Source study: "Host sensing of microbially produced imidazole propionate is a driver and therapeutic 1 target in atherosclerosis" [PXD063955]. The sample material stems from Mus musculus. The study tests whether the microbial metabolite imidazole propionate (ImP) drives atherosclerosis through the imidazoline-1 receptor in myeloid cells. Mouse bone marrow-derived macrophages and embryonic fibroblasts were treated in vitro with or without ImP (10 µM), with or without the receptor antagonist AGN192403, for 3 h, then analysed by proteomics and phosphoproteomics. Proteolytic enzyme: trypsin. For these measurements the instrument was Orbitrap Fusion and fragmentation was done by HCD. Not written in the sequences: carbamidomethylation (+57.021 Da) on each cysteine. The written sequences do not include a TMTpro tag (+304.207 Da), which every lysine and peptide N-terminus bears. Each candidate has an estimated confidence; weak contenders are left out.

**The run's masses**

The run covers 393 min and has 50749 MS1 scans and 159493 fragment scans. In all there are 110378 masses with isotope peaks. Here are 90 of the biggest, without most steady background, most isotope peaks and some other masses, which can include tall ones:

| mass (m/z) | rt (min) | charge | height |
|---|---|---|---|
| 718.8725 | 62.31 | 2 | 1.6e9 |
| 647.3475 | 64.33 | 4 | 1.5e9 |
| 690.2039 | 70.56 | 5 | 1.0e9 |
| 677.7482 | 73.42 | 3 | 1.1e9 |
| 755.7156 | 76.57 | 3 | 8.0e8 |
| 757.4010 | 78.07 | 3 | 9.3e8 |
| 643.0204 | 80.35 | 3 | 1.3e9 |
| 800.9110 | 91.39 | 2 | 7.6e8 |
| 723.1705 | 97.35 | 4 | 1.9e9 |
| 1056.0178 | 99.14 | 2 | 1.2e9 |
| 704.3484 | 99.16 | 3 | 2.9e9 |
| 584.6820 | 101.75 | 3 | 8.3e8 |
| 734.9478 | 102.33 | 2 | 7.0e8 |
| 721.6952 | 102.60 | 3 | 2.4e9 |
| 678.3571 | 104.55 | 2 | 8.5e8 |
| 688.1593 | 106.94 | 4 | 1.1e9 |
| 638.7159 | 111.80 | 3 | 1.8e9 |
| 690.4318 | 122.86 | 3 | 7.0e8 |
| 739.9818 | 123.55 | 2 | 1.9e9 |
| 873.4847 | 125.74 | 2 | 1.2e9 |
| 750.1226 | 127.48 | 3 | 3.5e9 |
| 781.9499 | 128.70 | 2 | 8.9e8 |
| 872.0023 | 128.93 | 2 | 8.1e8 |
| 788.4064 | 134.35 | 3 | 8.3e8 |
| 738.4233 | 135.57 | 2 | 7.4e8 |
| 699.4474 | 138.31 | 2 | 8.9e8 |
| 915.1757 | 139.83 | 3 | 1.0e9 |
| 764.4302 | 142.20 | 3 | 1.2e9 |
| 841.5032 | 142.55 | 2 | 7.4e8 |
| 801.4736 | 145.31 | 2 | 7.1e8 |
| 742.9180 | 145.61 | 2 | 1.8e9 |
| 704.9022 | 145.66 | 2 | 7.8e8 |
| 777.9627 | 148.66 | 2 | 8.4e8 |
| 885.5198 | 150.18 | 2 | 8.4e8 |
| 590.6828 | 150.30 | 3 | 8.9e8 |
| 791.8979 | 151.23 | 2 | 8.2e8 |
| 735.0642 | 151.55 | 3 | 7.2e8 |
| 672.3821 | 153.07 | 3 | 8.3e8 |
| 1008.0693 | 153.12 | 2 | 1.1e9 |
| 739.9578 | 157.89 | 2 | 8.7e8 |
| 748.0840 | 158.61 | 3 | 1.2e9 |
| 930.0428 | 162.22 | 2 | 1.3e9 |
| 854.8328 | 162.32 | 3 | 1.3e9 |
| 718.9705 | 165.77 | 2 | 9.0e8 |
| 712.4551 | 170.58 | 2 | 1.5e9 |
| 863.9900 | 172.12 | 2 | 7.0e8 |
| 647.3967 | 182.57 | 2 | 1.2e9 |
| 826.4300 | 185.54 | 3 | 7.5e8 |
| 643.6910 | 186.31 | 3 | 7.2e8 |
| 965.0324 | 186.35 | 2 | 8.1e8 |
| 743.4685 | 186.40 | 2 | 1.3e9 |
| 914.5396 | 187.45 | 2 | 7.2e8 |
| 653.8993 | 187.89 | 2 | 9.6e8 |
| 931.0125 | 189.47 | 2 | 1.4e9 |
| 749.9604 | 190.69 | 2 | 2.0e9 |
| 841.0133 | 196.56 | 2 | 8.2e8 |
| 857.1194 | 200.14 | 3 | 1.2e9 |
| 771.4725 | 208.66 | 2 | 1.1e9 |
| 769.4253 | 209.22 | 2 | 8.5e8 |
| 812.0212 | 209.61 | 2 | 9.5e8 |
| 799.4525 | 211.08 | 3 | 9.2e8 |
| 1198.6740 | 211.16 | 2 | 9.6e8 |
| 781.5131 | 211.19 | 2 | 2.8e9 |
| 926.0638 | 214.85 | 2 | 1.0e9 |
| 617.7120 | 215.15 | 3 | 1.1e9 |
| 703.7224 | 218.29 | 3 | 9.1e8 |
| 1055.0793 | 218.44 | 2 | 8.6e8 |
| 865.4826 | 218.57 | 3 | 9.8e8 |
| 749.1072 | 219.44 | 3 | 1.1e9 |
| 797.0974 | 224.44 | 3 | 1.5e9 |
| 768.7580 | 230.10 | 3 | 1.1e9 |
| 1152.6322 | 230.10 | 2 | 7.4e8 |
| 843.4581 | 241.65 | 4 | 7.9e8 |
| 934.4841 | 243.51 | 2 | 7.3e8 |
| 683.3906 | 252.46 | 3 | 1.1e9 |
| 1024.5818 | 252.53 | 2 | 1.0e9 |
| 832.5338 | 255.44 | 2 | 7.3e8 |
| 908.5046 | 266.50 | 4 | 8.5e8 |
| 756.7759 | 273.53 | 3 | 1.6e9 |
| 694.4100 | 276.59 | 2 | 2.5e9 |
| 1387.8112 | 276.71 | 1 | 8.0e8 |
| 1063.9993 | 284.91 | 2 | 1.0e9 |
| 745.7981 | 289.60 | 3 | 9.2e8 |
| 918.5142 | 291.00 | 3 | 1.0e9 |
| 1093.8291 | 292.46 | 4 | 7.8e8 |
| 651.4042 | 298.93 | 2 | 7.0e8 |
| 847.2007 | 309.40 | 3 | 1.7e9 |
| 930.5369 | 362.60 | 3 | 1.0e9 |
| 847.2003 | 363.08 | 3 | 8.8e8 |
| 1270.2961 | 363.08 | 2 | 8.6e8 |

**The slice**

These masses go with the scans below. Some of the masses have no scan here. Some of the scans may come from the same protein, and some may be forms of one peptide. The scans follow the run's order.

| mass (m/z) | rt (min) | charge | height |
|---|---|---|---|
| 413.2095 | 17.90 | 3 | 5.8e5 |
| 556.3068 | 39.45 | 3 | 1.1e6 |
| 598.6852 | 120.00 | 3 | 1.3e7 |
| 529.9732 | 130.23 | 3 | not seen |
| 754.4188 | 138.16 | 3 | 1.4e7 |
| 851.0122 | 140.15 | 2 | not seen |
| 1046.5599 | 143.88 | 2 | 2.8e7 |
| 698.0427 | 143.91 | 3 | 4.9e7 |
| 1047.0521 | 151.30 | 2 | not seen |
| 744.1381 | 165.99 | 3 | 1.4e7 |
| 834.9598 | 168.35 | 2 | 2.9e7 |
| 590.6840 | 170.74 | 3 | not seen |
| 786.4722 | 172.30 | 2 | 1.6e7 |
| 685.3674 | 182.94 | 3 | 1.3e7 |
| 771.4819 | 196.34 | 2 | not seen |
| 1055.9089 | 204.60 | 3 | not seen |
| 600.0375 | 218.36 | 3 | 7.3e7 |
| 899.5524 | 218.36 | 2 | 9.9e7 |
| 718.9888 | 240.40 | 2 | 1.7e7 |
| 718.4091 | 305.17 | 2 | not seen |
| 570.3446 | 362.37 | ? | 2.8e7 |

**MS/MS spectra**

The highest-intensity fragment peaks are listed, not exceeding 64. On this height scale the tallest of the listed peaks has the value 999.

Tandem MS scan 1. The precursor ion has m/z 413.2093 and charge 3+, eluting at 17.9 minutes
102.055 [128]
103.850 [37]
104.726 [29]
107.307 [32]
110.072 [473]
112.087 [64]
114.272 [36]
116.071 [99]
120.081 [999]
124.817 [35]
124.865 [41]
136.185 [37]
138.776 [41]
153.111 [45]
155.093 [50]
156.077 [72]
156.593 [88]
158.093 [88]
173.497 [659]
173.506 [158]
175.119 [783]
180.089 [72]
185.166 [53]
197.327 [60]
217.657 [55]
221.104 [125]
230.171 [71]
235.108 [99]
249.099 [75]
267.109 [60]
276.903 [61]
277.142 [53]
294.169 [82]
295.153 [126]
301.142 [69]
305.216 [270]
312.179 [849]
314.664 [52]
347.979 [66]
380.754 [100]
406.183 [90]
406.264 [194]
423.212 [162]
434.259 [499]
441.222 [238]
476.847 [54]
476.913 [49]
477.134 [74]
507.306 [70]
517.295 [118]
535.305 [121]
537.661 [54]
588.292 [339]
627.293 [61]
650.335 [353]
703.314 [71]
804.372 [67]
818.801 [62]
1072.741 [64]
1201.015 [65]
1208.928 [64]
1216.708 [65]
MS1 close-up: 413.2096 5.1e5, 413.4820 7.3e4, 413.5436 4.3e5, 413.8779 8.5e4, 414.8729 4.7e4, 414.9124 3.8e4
Peak identities: 102.055 = E immonium, 110.072 = H immonium, 112.087 = R-NH3 immonium, 120.081 = F immonium, 156.593 = y2++, 158.093 = y1-NH3+, 175.119 = y1+, 249.099 = int. EH-H2O, 267.109 = int. EH, 294.169 = y2-H2O+, 295.153 = y2-NH3+, 305.216 = cleaved tag, 312.179 = y2+, 406.264 = a1+, 423.212 = y3-H2O+, 434.259 = b1+, 441.222 = y3+, 507.306 = a2+, 517.295 = b2-H2O+, 535.305 = b2+, 588.292 = y4+, 650.335 = b3+, 703.314 = y5+, 804.372 = y6+
Candidate sequences:
1. ETDFEHR - near certain
Source protein: ATP-dependent 6-phosphofructokinase, liver type (Pfkl, P12382)

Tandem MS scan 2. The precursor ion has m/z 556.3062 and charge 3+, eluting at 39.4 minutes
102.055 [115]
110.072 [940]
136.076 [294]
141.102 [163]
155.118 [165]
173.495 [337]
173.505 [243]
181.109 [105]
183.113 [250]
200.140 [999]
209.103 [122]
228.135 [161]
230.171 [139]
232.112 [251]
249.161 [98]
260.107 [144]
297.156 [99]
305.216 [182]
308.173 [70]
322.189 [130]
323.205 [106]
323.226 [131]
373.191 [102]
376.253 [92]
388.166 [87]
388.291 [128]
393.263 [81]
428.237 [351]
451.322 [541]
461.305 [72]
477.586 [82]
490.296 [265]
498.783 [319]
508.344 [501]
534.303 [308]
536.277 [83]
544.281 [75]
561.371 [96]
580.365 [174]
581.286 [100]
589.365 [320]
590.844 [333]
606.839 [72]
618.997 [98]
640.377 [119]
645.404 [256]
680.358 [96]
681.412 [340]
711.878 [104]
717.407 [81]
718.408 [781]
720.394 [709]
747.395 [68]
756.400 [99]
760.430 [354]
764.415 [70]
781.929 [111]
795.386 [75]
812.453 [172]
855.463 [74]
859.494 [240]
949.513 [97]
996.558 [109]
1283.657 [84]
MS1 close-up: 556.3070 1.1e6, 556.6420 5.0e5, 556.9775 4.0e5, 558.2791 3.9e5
Peak identities: 102.055 = E immonium, 110.072 = H immonium, 305.216 = cleaved tag, 376.253 = b1+, 428.237 = b5++, 451.322 = y1+, 490.296 = b2+, 544.281 = b7++, 561.371 = a3+, 580.365 = y2+, 589.365 = b3+, 681.412 = y3+, 718.408 = b4+, 812.453 = y4+, 855.463 = b5+, 949.513 = y5+
Candidate sequences:
1. ANVEHMTEK - near certain
Source protein: ATP-dependent 6-phosphofructokinase, liver type (Pfkl, P12382)

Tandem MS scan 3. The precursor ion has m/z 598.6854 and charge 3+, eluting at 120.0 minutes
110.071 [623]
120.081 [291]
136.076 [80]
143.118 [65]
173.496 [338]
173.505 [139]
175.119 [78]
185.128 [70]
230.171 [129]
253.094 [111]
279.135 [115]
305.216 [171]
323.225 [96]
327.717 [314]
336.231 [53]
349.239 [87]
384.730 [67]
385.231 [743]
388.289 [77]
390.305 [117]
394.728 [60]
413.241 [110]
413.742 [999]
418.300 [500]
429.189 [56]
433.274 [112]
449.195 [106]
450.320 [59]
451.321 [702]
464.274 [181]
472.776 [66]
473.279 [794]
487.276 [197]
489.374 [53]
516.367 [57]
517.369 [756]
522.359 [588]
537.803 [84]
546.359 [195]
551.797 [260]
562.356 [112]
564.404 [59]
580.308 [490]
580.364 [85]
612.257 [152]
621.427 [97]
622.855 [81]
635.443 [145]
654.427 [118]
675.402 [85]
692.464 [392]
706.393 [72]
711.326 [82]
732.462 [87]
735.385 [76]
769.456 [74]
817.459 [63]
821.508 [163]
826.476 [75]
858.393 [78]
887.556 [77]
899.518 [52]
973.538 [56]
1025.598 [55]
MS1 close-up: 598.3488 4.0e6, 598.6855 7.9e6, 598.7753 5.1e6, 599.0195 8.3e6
Peak identities: 110.071 = H immonium, 120.081 = F immonium, 185.128 = int. LA, 253.094 = int. HD, 305.216 = cleaved tag, 327.717 = b3++, 385.231 = b4++, 390.305 = a1+, 413.742 = b5++, 418.300 = b1+, 451.321 = y1+, 487.276 = b6++, 489.374 = a2+, 517.369 = b2+, 522.359 = y2+, 551.797 = b7++, 580.308 = b8++, 635.443 = y3+, 654.427 = b3+, 692.464 = y4+, 769.456 = b4+, 821.508 = y5+, 826.476 = b5+, 973.538 = b6+, 1025.598 = y7+
Candidate sequences:
1. IVHDGFEGLAK - near certain
Source protein: ATP-dependent 6-phosphofructokinase, liver type (Pfkl, P12382)

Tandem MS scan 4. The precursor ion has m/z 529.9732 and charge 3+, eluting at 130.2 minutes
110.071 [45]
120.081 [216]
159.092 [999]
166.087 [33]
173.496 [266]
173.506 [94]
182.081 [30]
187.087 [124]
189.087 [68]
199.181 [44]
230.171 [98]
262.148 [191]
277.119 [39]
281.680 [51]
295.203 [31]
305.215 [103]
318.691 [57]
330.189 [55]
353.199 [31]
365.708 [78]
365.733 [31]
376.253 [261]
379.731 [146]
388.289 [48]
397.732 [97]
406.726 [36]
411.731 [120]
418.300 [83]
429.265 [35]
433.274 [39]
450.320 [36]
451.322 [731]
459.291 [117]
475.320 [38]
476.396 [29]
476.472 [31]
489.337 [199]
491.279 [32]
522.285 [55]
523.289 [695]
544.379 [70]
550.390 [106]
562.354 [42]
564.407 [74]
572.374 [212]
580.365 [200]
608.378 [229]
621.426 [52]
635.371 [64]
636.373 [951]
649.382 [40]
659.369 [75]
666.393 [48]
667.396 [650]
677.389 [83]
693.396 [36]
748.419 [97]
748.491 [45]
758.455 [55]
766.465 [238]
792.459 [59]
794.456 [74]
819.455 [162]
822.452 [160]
Peak identities: 159.092 = W immonium, 281.680 = y2-H2O++, 305.215 = cleaved tag, 376.253 = b1+, 451.322 = y1+, 459.291 = b2-CH4SO+, 523.289 = b2+, 562.354 = y2-H2O+, 572.374 = b3-CH4SO+, 580.365 = y2+, 608.378 = a3+, 636.373 = b3+, 649.382 = y3-H2O+, 667.396 = y3+, 758.455 = b4-CH4SO+, 766.465 = y4+, 794.456 = prec++, 822.452 = b4+
Candidate sequences:
1. AM(ox)LWVSEK - near certain
Source protein: ATP-dependent 6-phosphofructokinase, liver type (Pfkl, P12382)

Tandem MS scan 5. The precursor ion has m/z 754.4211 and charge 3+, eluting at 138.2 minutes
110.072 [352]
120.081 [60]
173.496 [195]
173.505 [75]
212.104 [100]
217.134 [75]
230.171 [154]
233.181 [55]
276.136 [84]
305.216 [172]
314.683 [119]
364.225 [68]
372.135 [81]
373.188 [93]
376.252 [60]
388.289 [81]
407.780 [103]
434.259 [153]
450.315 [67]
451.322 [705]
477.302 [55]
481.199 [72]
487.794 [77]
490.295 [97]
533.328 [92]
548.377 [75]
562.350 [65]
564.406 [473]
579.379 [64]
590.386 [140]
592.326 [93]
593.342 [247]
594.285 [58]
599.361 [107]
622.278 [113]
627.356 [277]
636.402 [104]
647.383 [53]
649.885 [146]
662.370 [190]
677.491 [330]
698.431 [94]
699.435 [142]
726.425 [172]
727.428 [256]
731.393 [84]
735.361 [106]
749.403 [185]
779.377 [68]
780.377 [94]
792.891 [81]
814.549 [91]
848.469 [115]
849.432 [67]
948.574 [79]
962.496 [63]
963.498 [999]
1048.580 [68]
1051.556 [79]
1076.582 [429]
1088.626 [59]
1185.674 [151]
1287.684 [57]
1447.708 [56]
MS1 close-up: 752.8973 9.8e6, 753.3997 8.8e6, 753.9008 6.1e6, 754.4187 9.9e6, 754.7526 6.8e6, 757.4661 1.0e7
Peak identities: 110.072 = H immonium, 212.104 = int. PN, 305.216 = cleaved tag, 372.135 = int. PNC, 407.780 = y4++, 434.259 = b1+, 451.322 = y1+, 487.794 = y5++, 533.328 = b2+, 564.406 = y2+, 593.342 = y7++, 622.278 = int. PNCHL, 649.885 = y8++, 662.370 = b3+, 677.491 = y3+, 731.393 = b4-H2O+, 735.361 = int. PNCHLI, 749.403 = b4+, 792.891 = b11++, 814.549 = y4+, 848.469 = b5+, 849.432 = b12++, 963.498 = b6+, 1076.582 = b7+, 1088.626 = y6+, 1185.674 = y7+, 1287.684 = b9+, 1447.708 = b10+
Candidate sequences:
1. EVESVDLPNCHLIK - near certain
Source protein: Serum paraoxonase/arylesterase 2 (Pon2, Q62086)

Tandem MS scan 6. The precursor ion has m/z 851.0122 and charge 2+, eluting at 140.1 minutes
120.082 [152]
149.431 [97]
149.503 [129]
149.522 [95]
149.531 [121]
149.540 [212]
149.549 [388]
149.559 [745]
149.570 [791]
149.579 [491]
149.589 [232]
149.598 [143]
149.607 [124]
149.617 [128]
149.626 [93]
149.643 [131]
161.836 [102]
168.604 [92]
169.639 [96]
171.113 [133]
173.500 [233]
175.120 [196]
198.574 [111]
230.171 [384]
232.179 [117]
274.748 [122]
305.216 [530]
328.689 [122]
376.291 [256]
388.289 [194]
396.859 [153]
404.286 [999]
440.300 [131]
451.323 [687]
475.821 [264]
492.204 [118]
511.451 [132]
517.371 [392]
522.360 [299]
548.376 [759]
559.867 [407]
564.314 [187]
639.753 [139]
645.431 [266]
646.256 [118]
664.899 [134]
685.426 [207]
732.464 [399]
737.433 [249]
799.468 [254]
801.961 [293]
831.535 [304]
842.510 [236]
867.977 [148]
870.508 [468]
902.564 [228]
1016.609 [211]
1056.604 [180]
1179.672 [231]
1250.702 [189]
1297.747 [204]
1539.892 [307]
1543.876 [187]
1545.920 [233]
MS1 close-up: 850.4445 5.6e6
Peak identities: 305.216 = cleaved tag, 376.291 = a1+, 404.286 = b1+, 451.323 = y1+, 517.371 = b2+, 522.360 = y2+, 645.431 = b3+, 685.426 = y3+, 732.464 = b4+, 799.468 = y4+, 831.535 = b5+, 842.510 = prec-NH3++, 870.508 = y5+, 902.564 = b6+, 1016.609 = b7+, 1056.604 = y7+, 1179.672 = b8+, 1250.702 = b9+, 1297.747 = y9+
Candidate sequences:
1. VIQSVANYAK - near certain
Source protein: Cyclin-G-associated kinase (Gak, Q99KY4)

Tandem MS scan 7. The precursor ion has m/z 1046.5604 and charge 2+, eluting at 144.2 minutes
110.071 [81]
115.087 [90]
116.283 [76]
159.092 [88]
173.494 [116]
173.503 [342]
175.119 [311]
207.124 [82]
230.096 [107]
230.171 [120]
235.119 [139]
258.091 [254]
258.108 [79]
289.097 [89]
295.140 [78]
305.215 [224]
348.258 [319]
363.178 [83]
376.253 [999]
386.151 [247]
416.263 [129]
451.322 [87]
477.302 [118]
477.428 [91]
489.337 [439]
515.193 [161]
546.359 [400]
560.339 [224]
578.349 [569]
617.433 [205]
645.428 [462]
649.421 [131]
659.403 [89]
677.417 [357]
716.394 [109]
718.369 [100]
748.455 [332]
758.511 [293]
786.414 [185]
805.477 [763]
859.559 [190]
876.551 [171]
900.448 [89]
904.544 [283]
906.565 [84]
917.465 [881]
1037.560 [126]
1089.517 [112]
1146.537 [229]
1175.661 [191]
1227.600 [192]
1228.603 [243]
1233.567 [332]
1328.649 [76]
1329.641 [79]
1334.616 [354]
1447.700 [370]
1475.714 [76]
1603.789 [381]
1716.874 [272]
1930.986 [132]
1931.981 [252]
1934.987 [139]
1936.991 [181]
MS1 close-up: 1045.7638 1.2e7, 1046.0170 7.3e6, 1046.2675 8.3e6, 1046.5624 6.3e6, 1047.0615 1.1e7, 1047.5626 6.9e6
Peak identities: 175.119 = y1+, 305.215 = cleaved tag, 348.258 = a1+, 376.253 = b1+, 416.263 = y4+, 489.337 = b2+, 546.359 = b3+, 617.433 = a4+, 645.428 = b4+, 718.369 = y7+, 758.511 = b5+, 859.559 = b6+, 917.465 = y9+, 1037.560 = prec-H2O++, 1089.517 = y11+, 1146.537 = y12+, 1175.661 = b10+, 1233.567 = y13+, 1334.616 = y14+, 1447.700 = y15+, 1603.789 = y17+, 1716.874 = y18+
Candidate sequences:
1. AIGVLTSGGDAQGMNAAVR - near certain
Source protein: ATP-dependent 6-phosphofructokinase, liver type (Pfkl, P12382) (or a close relative)

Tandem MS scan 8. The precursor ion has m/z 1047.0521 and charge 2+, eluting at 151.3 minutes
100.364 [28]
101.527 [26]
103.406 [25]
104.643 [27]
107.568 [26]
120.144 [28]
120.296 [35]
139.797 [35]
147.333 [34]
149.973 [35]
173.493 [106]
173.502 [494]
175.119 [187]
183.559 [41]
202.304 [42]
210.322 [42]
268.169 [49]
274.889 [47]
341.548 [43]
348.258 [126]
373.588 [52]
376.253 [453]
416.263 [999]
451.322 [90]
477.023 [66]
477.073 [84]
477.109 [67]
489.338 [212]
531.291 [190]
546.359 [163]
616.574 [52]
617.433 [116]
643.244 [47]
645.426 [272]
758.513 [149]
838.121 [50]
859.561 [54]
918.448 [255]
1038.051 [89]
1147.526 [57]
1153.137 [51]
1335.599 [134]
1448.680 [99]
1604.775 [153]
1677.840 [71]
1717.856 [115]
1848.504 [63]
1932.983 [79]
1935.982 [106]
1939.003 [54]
Against scan 7, this peptide measures about 0.98 Da heavier. The peaks in common include that scan's b1+, b2+, b3+, b4+, b5+, b6+, y1+ and y4+. Shifted by that mass: scan 7's y9+ to 918.448, y12+ to 1147.526, y14+ to 1335.599, y15+ to 1448.680, y17+ to 1604.775.
Peak identities: 175.119 = y1+, 348.258 = a1+, 376.253 = b1+, 416.263 = y4+, 489.338 = b2+, 531.291 = y5+, 546.359 = b3+, 617.433 = a4+, 645.426 = b4+, 758.513 = b5+, 859.561 = b6+, 918.448 = y9+, 1038.051 = prec-H2O++, 1147.526 = y12+, 1335.599 = y14+, 1448.680 = y15+, 1604.775 = y17+, 1677.840 = b15+, 1717.856 = y18+
Candidate sequences:
1. AIGVLTSGGDAQGMN(deam)AAVR - near certain
Source protein: ATP-dependent 6-phosphofructokinase, liver type (Pfkl, P12382) (or a close relative)

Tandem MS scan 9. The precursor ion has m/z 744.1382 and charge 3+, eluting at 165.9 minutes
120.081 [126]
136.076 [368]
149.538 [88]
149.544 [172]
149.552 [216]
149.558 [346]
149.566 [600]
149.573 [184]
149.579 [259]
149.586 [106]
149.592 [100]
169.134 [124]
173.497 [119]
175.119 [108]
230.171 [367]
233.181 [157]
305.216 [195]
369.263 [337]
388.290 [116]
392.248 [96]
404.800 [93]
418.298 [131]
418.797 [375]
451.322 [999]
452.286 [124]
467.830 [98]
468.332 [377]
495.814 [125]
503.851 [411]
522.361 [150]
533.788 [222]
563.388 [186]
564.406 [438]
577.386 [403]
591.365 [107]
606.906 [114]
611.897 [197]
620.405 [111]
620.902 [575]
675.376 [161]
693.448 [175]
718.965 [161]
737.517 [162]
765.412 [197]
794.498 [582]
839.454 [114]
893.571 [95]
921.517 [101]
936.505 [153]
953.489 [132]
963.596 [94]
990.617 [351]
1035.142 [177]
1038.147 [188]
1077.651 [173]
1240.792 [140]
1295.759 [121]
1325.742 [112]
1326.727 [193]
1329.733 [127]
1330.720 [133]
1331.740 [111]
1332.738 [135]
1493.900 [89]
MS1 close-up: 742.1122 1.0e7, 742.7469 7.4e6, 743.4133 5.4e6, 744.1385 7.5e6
Peak identities: 120.081 = F immonium, 305.216 = cleaved tag, 369.263 = b1++, 418.797 = b2++, 451.322 = y1+, 468.332 = b3++, 495.814 = y6++, 503.851 = b4++, 564.406 = y2+, 577.386 = b5++, 611.897 = b6-H2O++, 620.902 = b6++, 693.448 = y3+, 718.965 = b8++, 737.517 = b1+, 794.498 = y4+, 893.571 = y5+, 990.617 = y6+, 1077.651 = y7+, 1240.792 = b6+, 1295.759 = y9+, 1493.900 = y11+
Candidate sequences:
1. KVVAFSPVTELK - near certain
Source protein: ATP-dependent 6-phosphofructokinase, liver type (Pfkl, P12382)

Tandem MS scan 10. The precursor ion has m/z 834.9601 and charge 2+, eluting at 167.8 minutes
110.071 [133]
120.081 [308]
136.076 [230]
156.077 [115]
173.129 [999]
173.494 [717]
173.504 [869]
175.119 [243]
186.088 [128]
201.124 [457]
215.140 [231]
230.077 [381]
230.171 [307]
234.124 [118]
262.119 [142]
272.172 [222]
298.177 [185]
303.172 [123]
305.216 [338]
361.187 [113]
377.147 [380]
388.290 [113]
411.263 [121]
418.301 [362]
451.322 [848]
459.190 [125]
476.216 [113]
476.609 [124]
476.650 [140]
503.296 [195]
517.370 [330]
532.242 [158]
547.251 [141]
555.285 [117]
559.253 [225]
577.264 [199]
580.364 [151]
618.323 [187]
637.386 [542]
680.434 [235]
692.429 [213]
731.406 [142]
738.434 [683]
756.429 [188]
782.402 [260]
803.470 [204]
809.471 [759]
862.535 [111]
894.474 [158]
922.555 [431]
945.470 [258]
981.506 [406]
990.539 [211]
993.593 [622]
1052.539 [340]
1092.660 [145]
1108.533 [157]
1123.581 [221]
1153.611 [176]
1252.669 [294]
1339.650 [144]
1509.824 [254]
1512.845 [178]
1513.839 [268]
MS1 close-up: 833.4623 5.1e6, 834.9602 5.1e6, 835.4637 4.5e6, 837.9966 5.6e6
Peak identities: nothing assigned
Candidate sequences: not identified

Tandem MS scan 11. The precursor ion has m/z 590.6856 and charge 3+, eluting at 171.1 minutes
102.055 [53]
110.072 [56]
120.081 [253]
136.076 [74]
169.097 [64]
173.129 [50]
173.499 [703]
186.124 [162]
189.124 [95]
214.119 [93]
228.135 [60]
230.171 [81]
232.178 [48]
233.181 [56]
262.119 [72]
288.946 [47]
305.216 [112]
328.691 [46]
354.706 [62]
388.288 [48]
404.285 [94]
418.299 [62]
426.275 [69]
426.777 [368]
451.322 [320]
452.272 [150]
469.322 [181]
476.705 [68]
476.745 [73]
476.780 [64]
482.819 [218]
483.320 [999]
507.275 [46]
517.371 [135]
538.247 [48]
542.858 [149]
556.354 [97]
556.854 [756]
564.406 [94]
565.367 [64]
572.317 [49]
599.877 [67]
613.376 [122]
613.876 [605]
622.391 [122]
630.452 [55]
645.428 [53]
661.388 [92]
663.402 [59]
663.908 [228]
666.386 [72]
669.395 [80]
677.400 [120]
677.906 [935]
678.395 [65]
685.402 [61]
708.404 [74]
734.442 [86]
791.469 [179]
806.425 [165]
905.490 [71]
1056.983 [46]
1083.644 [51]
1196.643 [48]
Peak identities: 120.081 = F immonium, 186.124 = int. NV-CO, 189.124 = y2+, 214.119 = int. NV, 228.135 = int. IN, 262.119 = int. FN, 305.216 = cleaved tag, 426.777 = b2++, 483.320 = b3++, 556.854 = b4++, 613.876 = b5++, 669.395 = b6-NH3++, 677.906 = b6++, 734.442 = b7++, 791.469 = b8++
Candidate sequences:
1. DKLFNQINVA - near certain
Source protein: COP9 signalosome complex subunit 5 (Cops5, O35864)

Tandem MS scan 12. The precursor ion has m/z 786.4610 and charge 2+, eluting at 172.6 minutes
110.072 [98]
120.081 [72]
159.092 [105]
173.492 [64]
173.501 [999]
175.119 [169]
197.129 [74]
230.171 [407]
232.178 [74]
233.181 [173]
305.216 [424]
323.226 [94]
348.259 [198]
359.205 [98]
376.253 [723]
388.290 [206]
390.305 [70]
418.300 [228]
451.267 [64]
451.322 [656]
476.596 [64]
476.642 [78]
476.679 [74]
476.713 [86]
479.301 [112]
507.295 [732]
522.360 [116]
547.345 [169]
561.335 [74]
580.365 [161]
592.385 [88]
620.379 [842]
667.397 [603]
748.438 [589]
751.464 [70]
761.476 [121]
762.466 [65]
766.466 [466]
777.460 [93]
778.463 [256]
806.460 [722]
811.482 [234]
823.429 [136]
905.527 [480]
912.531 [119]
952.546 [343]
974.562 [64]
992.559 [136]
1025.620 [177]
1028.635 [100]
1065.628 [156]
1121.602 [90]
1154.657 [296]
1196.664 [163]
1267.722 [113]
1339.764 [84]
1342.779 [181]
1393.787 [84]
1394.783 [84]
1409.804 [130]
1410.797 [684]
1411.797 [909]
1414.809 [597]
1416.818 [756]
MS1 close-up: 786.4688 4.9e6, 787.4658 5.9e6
Compared with scan 4, the neutral mass is about 15.99 Da lighter. Shared peaks include scan 4's b1+, y1+, y2+, y3+ and y4+. Moved by the same mass: that scan's b2+ to 507.295, b3+ to 620.379, b4+ to 806.460.
Peak identities: 159.092 = W immonium, 305.216 = cleaved tag, 348.259 = a1+, 376.253 = b1+, 451.322 = y1+, 479.301 = a2+, 507.295 = b2+, 580.365 = y2+, 592.385 = a3+, 620.379 = b3+, 667.397 = y3+, 766.466 = y4+, 777.460 = prec-H2O++, 778.463 = a4+, 806.460 = b4+, 905.527 = b5+, 952.546 = y5+, 992.559 = b6+, 1065.628 = y6+, 1121.602 = b7+, 1196.664 = y7+
Candidate sequences:
1. AMLWVSEK - near certain
Source protein: ATP-dependent 6-phosphofructokinase, liver type (Pfkl, P12382)

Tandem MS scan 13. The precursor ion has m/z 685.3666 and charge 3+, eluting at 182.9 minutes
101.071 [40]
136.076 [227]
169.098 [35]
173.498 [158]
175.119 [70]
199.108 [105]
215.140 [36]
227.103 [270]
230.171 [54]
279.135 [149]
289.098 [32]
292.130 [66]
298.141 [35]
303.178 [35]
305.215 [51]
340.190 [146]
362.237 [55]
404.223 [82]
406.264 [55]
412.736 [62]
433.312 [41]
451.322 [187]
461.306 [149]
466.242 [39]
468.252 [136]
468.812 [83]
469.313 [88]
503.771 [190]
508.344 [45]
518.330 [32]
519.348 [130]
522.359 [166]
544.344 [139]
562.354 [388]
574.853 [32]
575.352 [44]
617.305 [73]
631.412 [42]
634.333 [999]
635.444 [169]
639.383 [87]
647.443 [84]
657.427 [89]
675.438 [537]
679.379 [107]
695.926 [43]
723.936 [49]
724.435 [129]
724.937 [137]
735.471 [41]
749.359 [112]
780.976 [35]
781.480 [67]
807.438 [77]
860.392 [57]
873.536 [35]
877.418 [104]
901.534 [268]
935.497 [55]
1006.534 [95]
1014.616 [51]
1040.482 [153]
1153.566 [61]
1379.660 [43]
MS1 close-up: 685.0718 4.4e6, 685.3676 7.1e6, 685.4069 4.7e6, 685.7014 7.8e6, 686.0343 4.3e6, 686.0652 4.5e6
Peak identities: 101.071 = Q immonium, 136.076 = Y immonium, 169.098 = int. PA, 175.119 = y1+, 199.108 = int. PE-CO, 215.140 = int. TL, 227.103 = int. PE, 292.130 = int. YQ, 303.178 = y2+, 305.215 = cleaved tag, 340.190 = int. LPE, 362.237 = b1+, 433.312 = a2+, 461.306 = b2+, 466.242 = y3+, 544.344 = b3-H2O+, 562.354 = b3+, 617.305 = y5-NH3+, 634.333 = y5+, 647.443 = a4+, 657.427 = b4-H2O+, 675.438 = b4+, 749.359 = y6+, 860.392 = y7-NH3+, 873.536 = a6+, 877.418 = y7+, 901.534 = b6+, 1014.616 = b7+, 1040.482 = y8+, 1153.566 = y9+, 1379.660 = y11+
Candidate sequences:
1. GVTLPELYQDPAYQR - near certain
Source protein: Carnitine O-palmitoyltransferase 2, mitochondrial (Cpt2, P52825)

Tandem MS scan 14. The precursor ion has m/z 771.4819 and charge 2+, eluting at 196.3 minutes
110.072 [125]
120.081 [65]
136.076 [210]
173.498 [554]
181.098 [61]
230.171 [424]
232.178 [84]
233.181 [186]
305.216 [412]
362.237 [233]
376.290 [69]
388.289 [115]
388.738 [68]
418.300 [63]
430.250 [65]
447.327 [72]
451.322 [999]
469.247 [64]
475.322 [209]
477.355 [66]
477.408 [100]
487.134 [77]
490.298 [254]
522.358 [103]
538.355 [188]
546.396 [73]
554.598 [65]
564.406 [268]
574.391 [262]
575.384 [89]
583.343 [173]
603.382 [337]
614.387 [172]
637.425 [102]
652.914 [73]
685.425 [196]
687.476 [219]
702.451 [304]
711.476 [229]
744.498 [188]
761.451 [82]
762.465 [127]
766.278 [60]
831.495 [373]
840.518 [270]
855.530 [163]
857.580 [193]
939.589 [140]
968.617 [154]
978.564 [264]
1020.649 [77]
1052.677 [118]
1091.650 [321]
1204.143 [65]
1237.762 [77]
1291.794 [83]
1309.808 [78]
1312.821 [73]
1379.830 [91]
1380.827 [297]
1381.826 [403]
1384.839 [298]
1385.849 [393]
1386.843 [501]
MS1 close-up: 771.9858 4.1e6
Peak identities: 120.081 = F immonium, 305.216 = cleaved tag, 362.237 = b1+, 451.322 = y1+, 490.298 = b2+, 546.396 = y2-H2O+, 564.406 = y2+, 575.384 = a3+, 603.382 = b3+, 685.425 = b4-NH3+, 702.451 = b4+, 711.476 = y3+, 831.495 = b5+, 840.518 = y4+, 939.589 = y5+, 978.564 = b6+, 1052.677 = y6+, 1091.650 = b7+
Candidate sequences:
1. GQLVEFLK - near certain
Source protein: Cyclin-G-associated kinase (Gak, Q99KY4)
Probable co-eluting peptide: GLVLGIYAK (2+), giving 475.322 = b2+, 522.358 = y2+, 574.391 = b3+, 687.476 = b4+, 744.498 = b5+, 855.530 = y5+, 857.580 = b6+, 968.617 = y6+, 1020.649 = b7+

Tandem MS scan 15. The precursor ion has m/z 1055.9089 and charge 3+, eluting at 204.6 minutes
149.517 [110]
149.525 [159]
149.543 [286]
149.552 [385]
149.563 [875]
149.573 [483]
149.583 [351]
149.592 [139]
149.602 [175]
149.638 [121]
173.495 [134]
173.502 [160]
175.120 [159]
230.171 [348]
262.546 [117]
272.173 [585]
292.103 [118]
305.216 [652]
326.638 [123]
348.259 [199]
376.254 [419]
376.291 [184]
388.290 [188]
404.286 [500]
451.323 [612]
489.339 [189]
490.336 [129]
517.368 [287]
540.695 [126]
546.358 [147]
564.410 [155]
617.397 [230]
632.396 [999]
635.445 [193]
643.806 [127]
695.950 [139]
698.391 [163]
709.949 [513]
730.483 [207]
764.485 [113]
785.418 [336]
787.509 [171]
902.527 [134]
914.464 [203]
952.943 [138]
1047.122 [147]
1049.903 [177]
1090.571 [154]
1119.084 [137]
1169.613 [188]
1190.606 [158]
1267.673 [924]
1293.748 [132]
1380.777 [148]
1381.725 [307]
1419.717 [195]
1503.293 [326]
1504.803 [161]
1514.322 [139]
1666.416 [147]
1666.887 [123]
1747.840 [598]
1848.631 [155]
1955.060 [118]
Peak identities: 175.120 = y1+, 272.173 = y2+, 305.216 = cleaved tag, 376.291 = a1+, 404.286 = b1+, 490.336 = int. GK, 517.368 = b2+, 632.396 = b3+, 698.391 = y6+, 709.949 = b8++, 785.418 = y7+, 787.509 = int. PVTGK, 902.527 = b12++, 914.464 = y8+, 1049.903 = prec-H2O+++, 1090.571 = y17++, 1119.084 = y18++, 1169.613 = y19++, 1190.606 = y10+, 1267.673 = y21++, 1381.725 = y23++, 1419.717 = y13+, 1747.840 = y16+
Candidate sequences:
1. VIDPVTGKPCAGTAYLESPLSEPR - near certain
Source protein: Small ribosomal subunit protein uS17m (Mrps17, Q9CQE3)

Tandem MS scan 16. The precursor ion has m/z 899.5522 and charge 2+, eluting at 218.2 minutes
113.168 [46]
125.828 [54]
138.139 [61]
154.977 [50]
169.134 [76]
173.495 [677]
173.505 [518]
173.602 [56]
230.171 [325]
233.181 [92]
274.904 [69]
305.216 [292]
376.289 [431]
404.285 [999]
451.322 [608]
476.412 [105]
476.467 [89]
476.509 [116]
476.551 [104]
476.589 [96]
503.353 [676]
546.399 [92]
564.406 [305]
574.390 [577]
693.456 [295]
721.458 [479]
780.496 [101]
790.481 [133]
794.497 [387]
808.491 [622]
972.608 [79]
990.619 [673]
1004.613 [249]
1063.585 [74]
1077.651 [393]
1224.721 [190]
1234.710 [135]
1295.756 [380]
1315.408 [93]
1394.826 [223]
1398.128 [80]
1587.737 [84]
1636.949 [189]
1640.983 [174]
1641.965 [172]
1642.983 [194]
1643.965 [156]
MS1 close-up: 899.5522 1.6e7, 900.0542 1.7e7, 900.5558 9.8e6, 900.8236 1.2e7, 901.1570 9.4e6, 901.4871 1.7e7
Relative to scan 9, the neutral mass is about 432.30 Da lighter. Shared peaks include that scan's y1+, y2+, y3+, y4+, y6+, y7+ and y9+. Shifted by that mass: that scan's b6+ to 808.491 (b5+ here).
Peak identities: 305.216 = cleaved tag, 376.289 = a1+, 404.285 = b1+, 451.322 = y1+, 503.353 = b2+, 546.399 = a3+, 564.406 = y2+, 574.390 = b3+, 693.456 = y3+, 721.458 = b4+, 780.496 = a5+, 790.481 = b5-H2O+, 794.497 = y4+, 808.491 = b5+, 972.608 = y6-H2O+, 990.619 = y6+, 1004.613 = b7+, 1077.651 = y7+, 1224.721 = y8+, 1234.710 = b9+, 1295.756 = y9+, 1394.826 = y10+
Candidate sequences:
1. VVAFSPVTELK - near certain
Source protein: ATP-dependent 6-phosphofructokinase, liver type (Pfkl, P12382)

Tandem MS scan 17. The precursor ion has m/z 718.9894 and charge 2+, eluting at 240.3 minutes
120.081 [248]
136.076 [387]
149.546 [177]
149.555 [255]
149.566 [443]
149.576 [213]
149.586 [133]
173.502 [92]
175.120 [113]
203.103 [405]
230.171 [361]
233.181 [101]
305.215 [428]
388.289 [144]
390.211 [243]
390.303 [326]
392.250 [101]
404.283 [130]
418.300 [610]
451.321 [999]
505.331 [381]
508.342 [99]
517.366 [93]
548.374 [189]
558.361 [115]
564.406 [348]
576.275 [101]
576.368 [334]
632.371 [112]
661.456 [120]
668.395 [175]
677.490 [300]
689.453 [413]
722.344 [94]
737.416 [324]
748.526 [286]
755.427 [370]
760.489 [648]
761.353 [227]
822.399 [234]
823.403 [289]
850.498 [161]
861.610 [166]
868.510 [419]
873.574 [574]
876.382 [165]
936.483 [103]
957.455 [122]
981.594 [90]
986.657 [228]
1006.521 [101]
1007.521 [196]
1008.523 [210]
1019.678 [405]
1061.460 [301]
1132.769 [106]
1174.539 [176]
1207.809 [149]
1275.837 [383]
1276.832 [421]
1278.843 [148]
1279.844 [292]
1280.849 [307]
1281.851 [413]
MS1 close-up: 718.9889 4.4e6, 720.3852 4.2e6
Peak identities: 305.215 = cleaved tag, 390.303 = a1+, 418.300 = b1+, 451.321 = y1+, 505.331 = b2+, 548.374 = a3+, 558.361 = b3-H2O+, 564.406 = y2+, 576.368 = b3+, 661.456 = a4+, 677.490 = y3+, 689.453 = b4+, 748.526 = y4+, 760.489 = b5+, 861.610 = y5+, 873.574 = b6+, 986.657 = b7+, 1019.678 = y7+
Candidate sequences:
1. ISALALLK - near certain
Source protein: COP9 signalosome complex subunit 5 (Cops5, O35864)
Probable co-eluting peptide: SIYSLILGQDNAADQSR (3+), giving 175.120 = y1+, 390.211 = y3+, 576.275 = y5+, 668.395 = b3+, 755.427 = b4+, 761.353 = y7+, 868.510 = b5+, 876.382 = y8+, 981.594 = b6+, 1061.460 = y10+, 1174.539 = y11+

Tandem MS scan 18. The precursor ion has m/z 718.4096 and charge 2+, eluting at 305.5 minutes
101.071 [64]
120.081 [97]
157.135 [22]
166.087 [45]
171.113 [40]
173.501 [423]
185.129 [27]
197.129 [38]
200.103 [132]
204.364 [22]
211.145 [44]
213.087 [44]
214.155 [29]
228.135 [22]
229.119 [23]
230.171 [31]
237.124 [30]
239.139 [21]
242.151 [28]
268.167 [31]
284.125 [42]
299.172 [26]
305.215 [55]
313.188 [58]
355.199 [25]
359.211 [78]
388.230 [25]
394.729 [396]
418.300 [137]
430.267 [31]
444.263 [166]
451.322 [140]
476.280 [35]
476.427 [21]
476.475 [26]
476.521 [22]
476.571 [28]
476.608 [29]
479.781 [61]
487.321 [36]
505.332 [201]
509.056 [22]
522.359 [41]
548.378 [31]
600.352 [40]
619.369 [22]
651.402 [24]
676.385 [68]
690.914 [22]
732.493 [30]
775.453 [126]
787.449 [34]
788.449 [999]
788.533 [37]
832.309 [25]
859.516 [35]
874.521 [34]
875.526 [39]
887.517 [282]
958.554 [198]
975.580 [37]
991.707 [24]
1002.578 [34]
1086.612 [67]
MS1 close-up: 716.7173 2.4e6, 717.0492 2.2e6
Peak identities: 101.071 = Q immonium, 120.081 = F immonium, 157.135 = int. LA-CO, 166.087 = y1+, 171.113 = int. AV, 185.129 = int. LA, 200.103 = int. AQ, 213.087 = int. PD, 214.155 = int. QL-CO, 237.124 = y2+, 242.151 = int. QL, 284.125 = int. PDA, 299.172 = int. VAQ, 305.215 = cleaved tag, 313.188 = int. AQL, 418.300 = b1+, 487.321 = b2-H2O+, 505.332 = b2+, 788.449 = b5+, 859.516 = a6+, 887.517 = b6+, 958.554 = b7+, 1086.612 = b8+
Candidate sequences:
1. LSPDAVAQLAF - near certain
Source protein: Carnitine O-palmitoyltransferase 2, mitochondrial (Cpt2, P52825)

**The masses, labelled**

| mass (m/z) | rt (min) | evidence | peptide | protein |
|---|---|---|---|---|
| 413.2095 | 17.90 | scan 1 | ETDFEHR | Pfkl |
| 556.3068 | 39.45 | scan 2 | ANVEHMTEK | Pfkl |
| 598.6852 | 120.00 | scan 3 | IVHDGFEGLAK | Pfkl |
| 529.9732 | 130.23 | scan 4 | AM(ox)LWVSEK | Pfkl |
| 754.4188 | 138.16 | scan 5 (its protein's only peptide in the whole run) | EVESVDLPNCHLIK | Pon2 (rests on one peptide) |
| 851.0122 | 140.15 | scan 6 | VIQSVANYAK | Gak |
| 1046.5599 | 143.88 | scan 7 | AIGVLTSGGDAQGMNAAVR | Pfkl (or a close relative) |
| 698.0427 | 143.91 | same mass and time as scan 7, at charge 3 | AIGVLTSGGDAQGMNAAVR | Pfkl (or a close relative) |
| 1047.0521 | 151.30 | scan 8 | AIGVLTSGGDAQGMN(deam)AAVR | Pfkl (or a close relative) |
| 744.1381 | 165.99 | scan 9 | KVVAFSPVTELK | Pfkl |
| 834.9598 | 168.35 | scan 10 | unknown | - |
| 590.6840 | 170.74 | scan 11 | DKLFNQINVA | Cops5 |
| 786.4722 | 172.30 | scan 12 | AMLWVSEK | Pfkl |
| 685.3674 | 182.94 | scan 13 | GVTLPELYQDPAYQR | Cpt2 |
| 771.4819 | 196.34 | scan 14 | GQLVEFLK | Gak |
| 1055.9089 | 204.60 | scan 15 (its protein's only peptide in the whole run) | VIDPVTGKPCAGTAYLESPLSEPR | Mrps17 (rests on one peptide) |
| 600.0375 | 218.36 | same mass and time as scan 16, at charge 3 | VVAFSPVTELK | Pfkl |
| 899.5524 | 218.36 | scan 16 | VVAFSPVTELK | Pfkl |
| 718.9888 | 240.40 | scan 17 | ISALALLK | Cops5 |
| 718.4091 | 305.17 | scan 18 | LSPDAVAQLAF | Cpt2 |
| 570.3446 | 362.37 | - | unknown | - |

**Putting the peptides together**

- Scans 1, 2, 3, 4, 7, 8, 9, 12 and 16: 7 peptides of ATP-dependent 6-phosphofructokinase, liver type (Pfkl, P12382). These scans cover residues 17-35, 434-444, 606-614, 682-689, 715-726 and 728-734 of its 780 residues. 1 of the peptides could also come from a close relative.
- Scans 6 and 14: 2 peptides of Cyclin-G-associated kinase (Gak, Q99KY4). These scans cover residues 128-135 and 394-403 of its 1305 residues.
- Scans 11 and 17: 2 peptides of COP9 signalosome complex subunit 5 (Cops5, O35864). These scans cover residues 57-64 and 325-334 of its 334 residues.
- Scans 13 and 18: 2 peptides of Carnitine O-palmitoyltransferase 2, mitochondrial (Cpt2, P52825). These scans cover residues 461-471 and 567-581 of its 658 residues.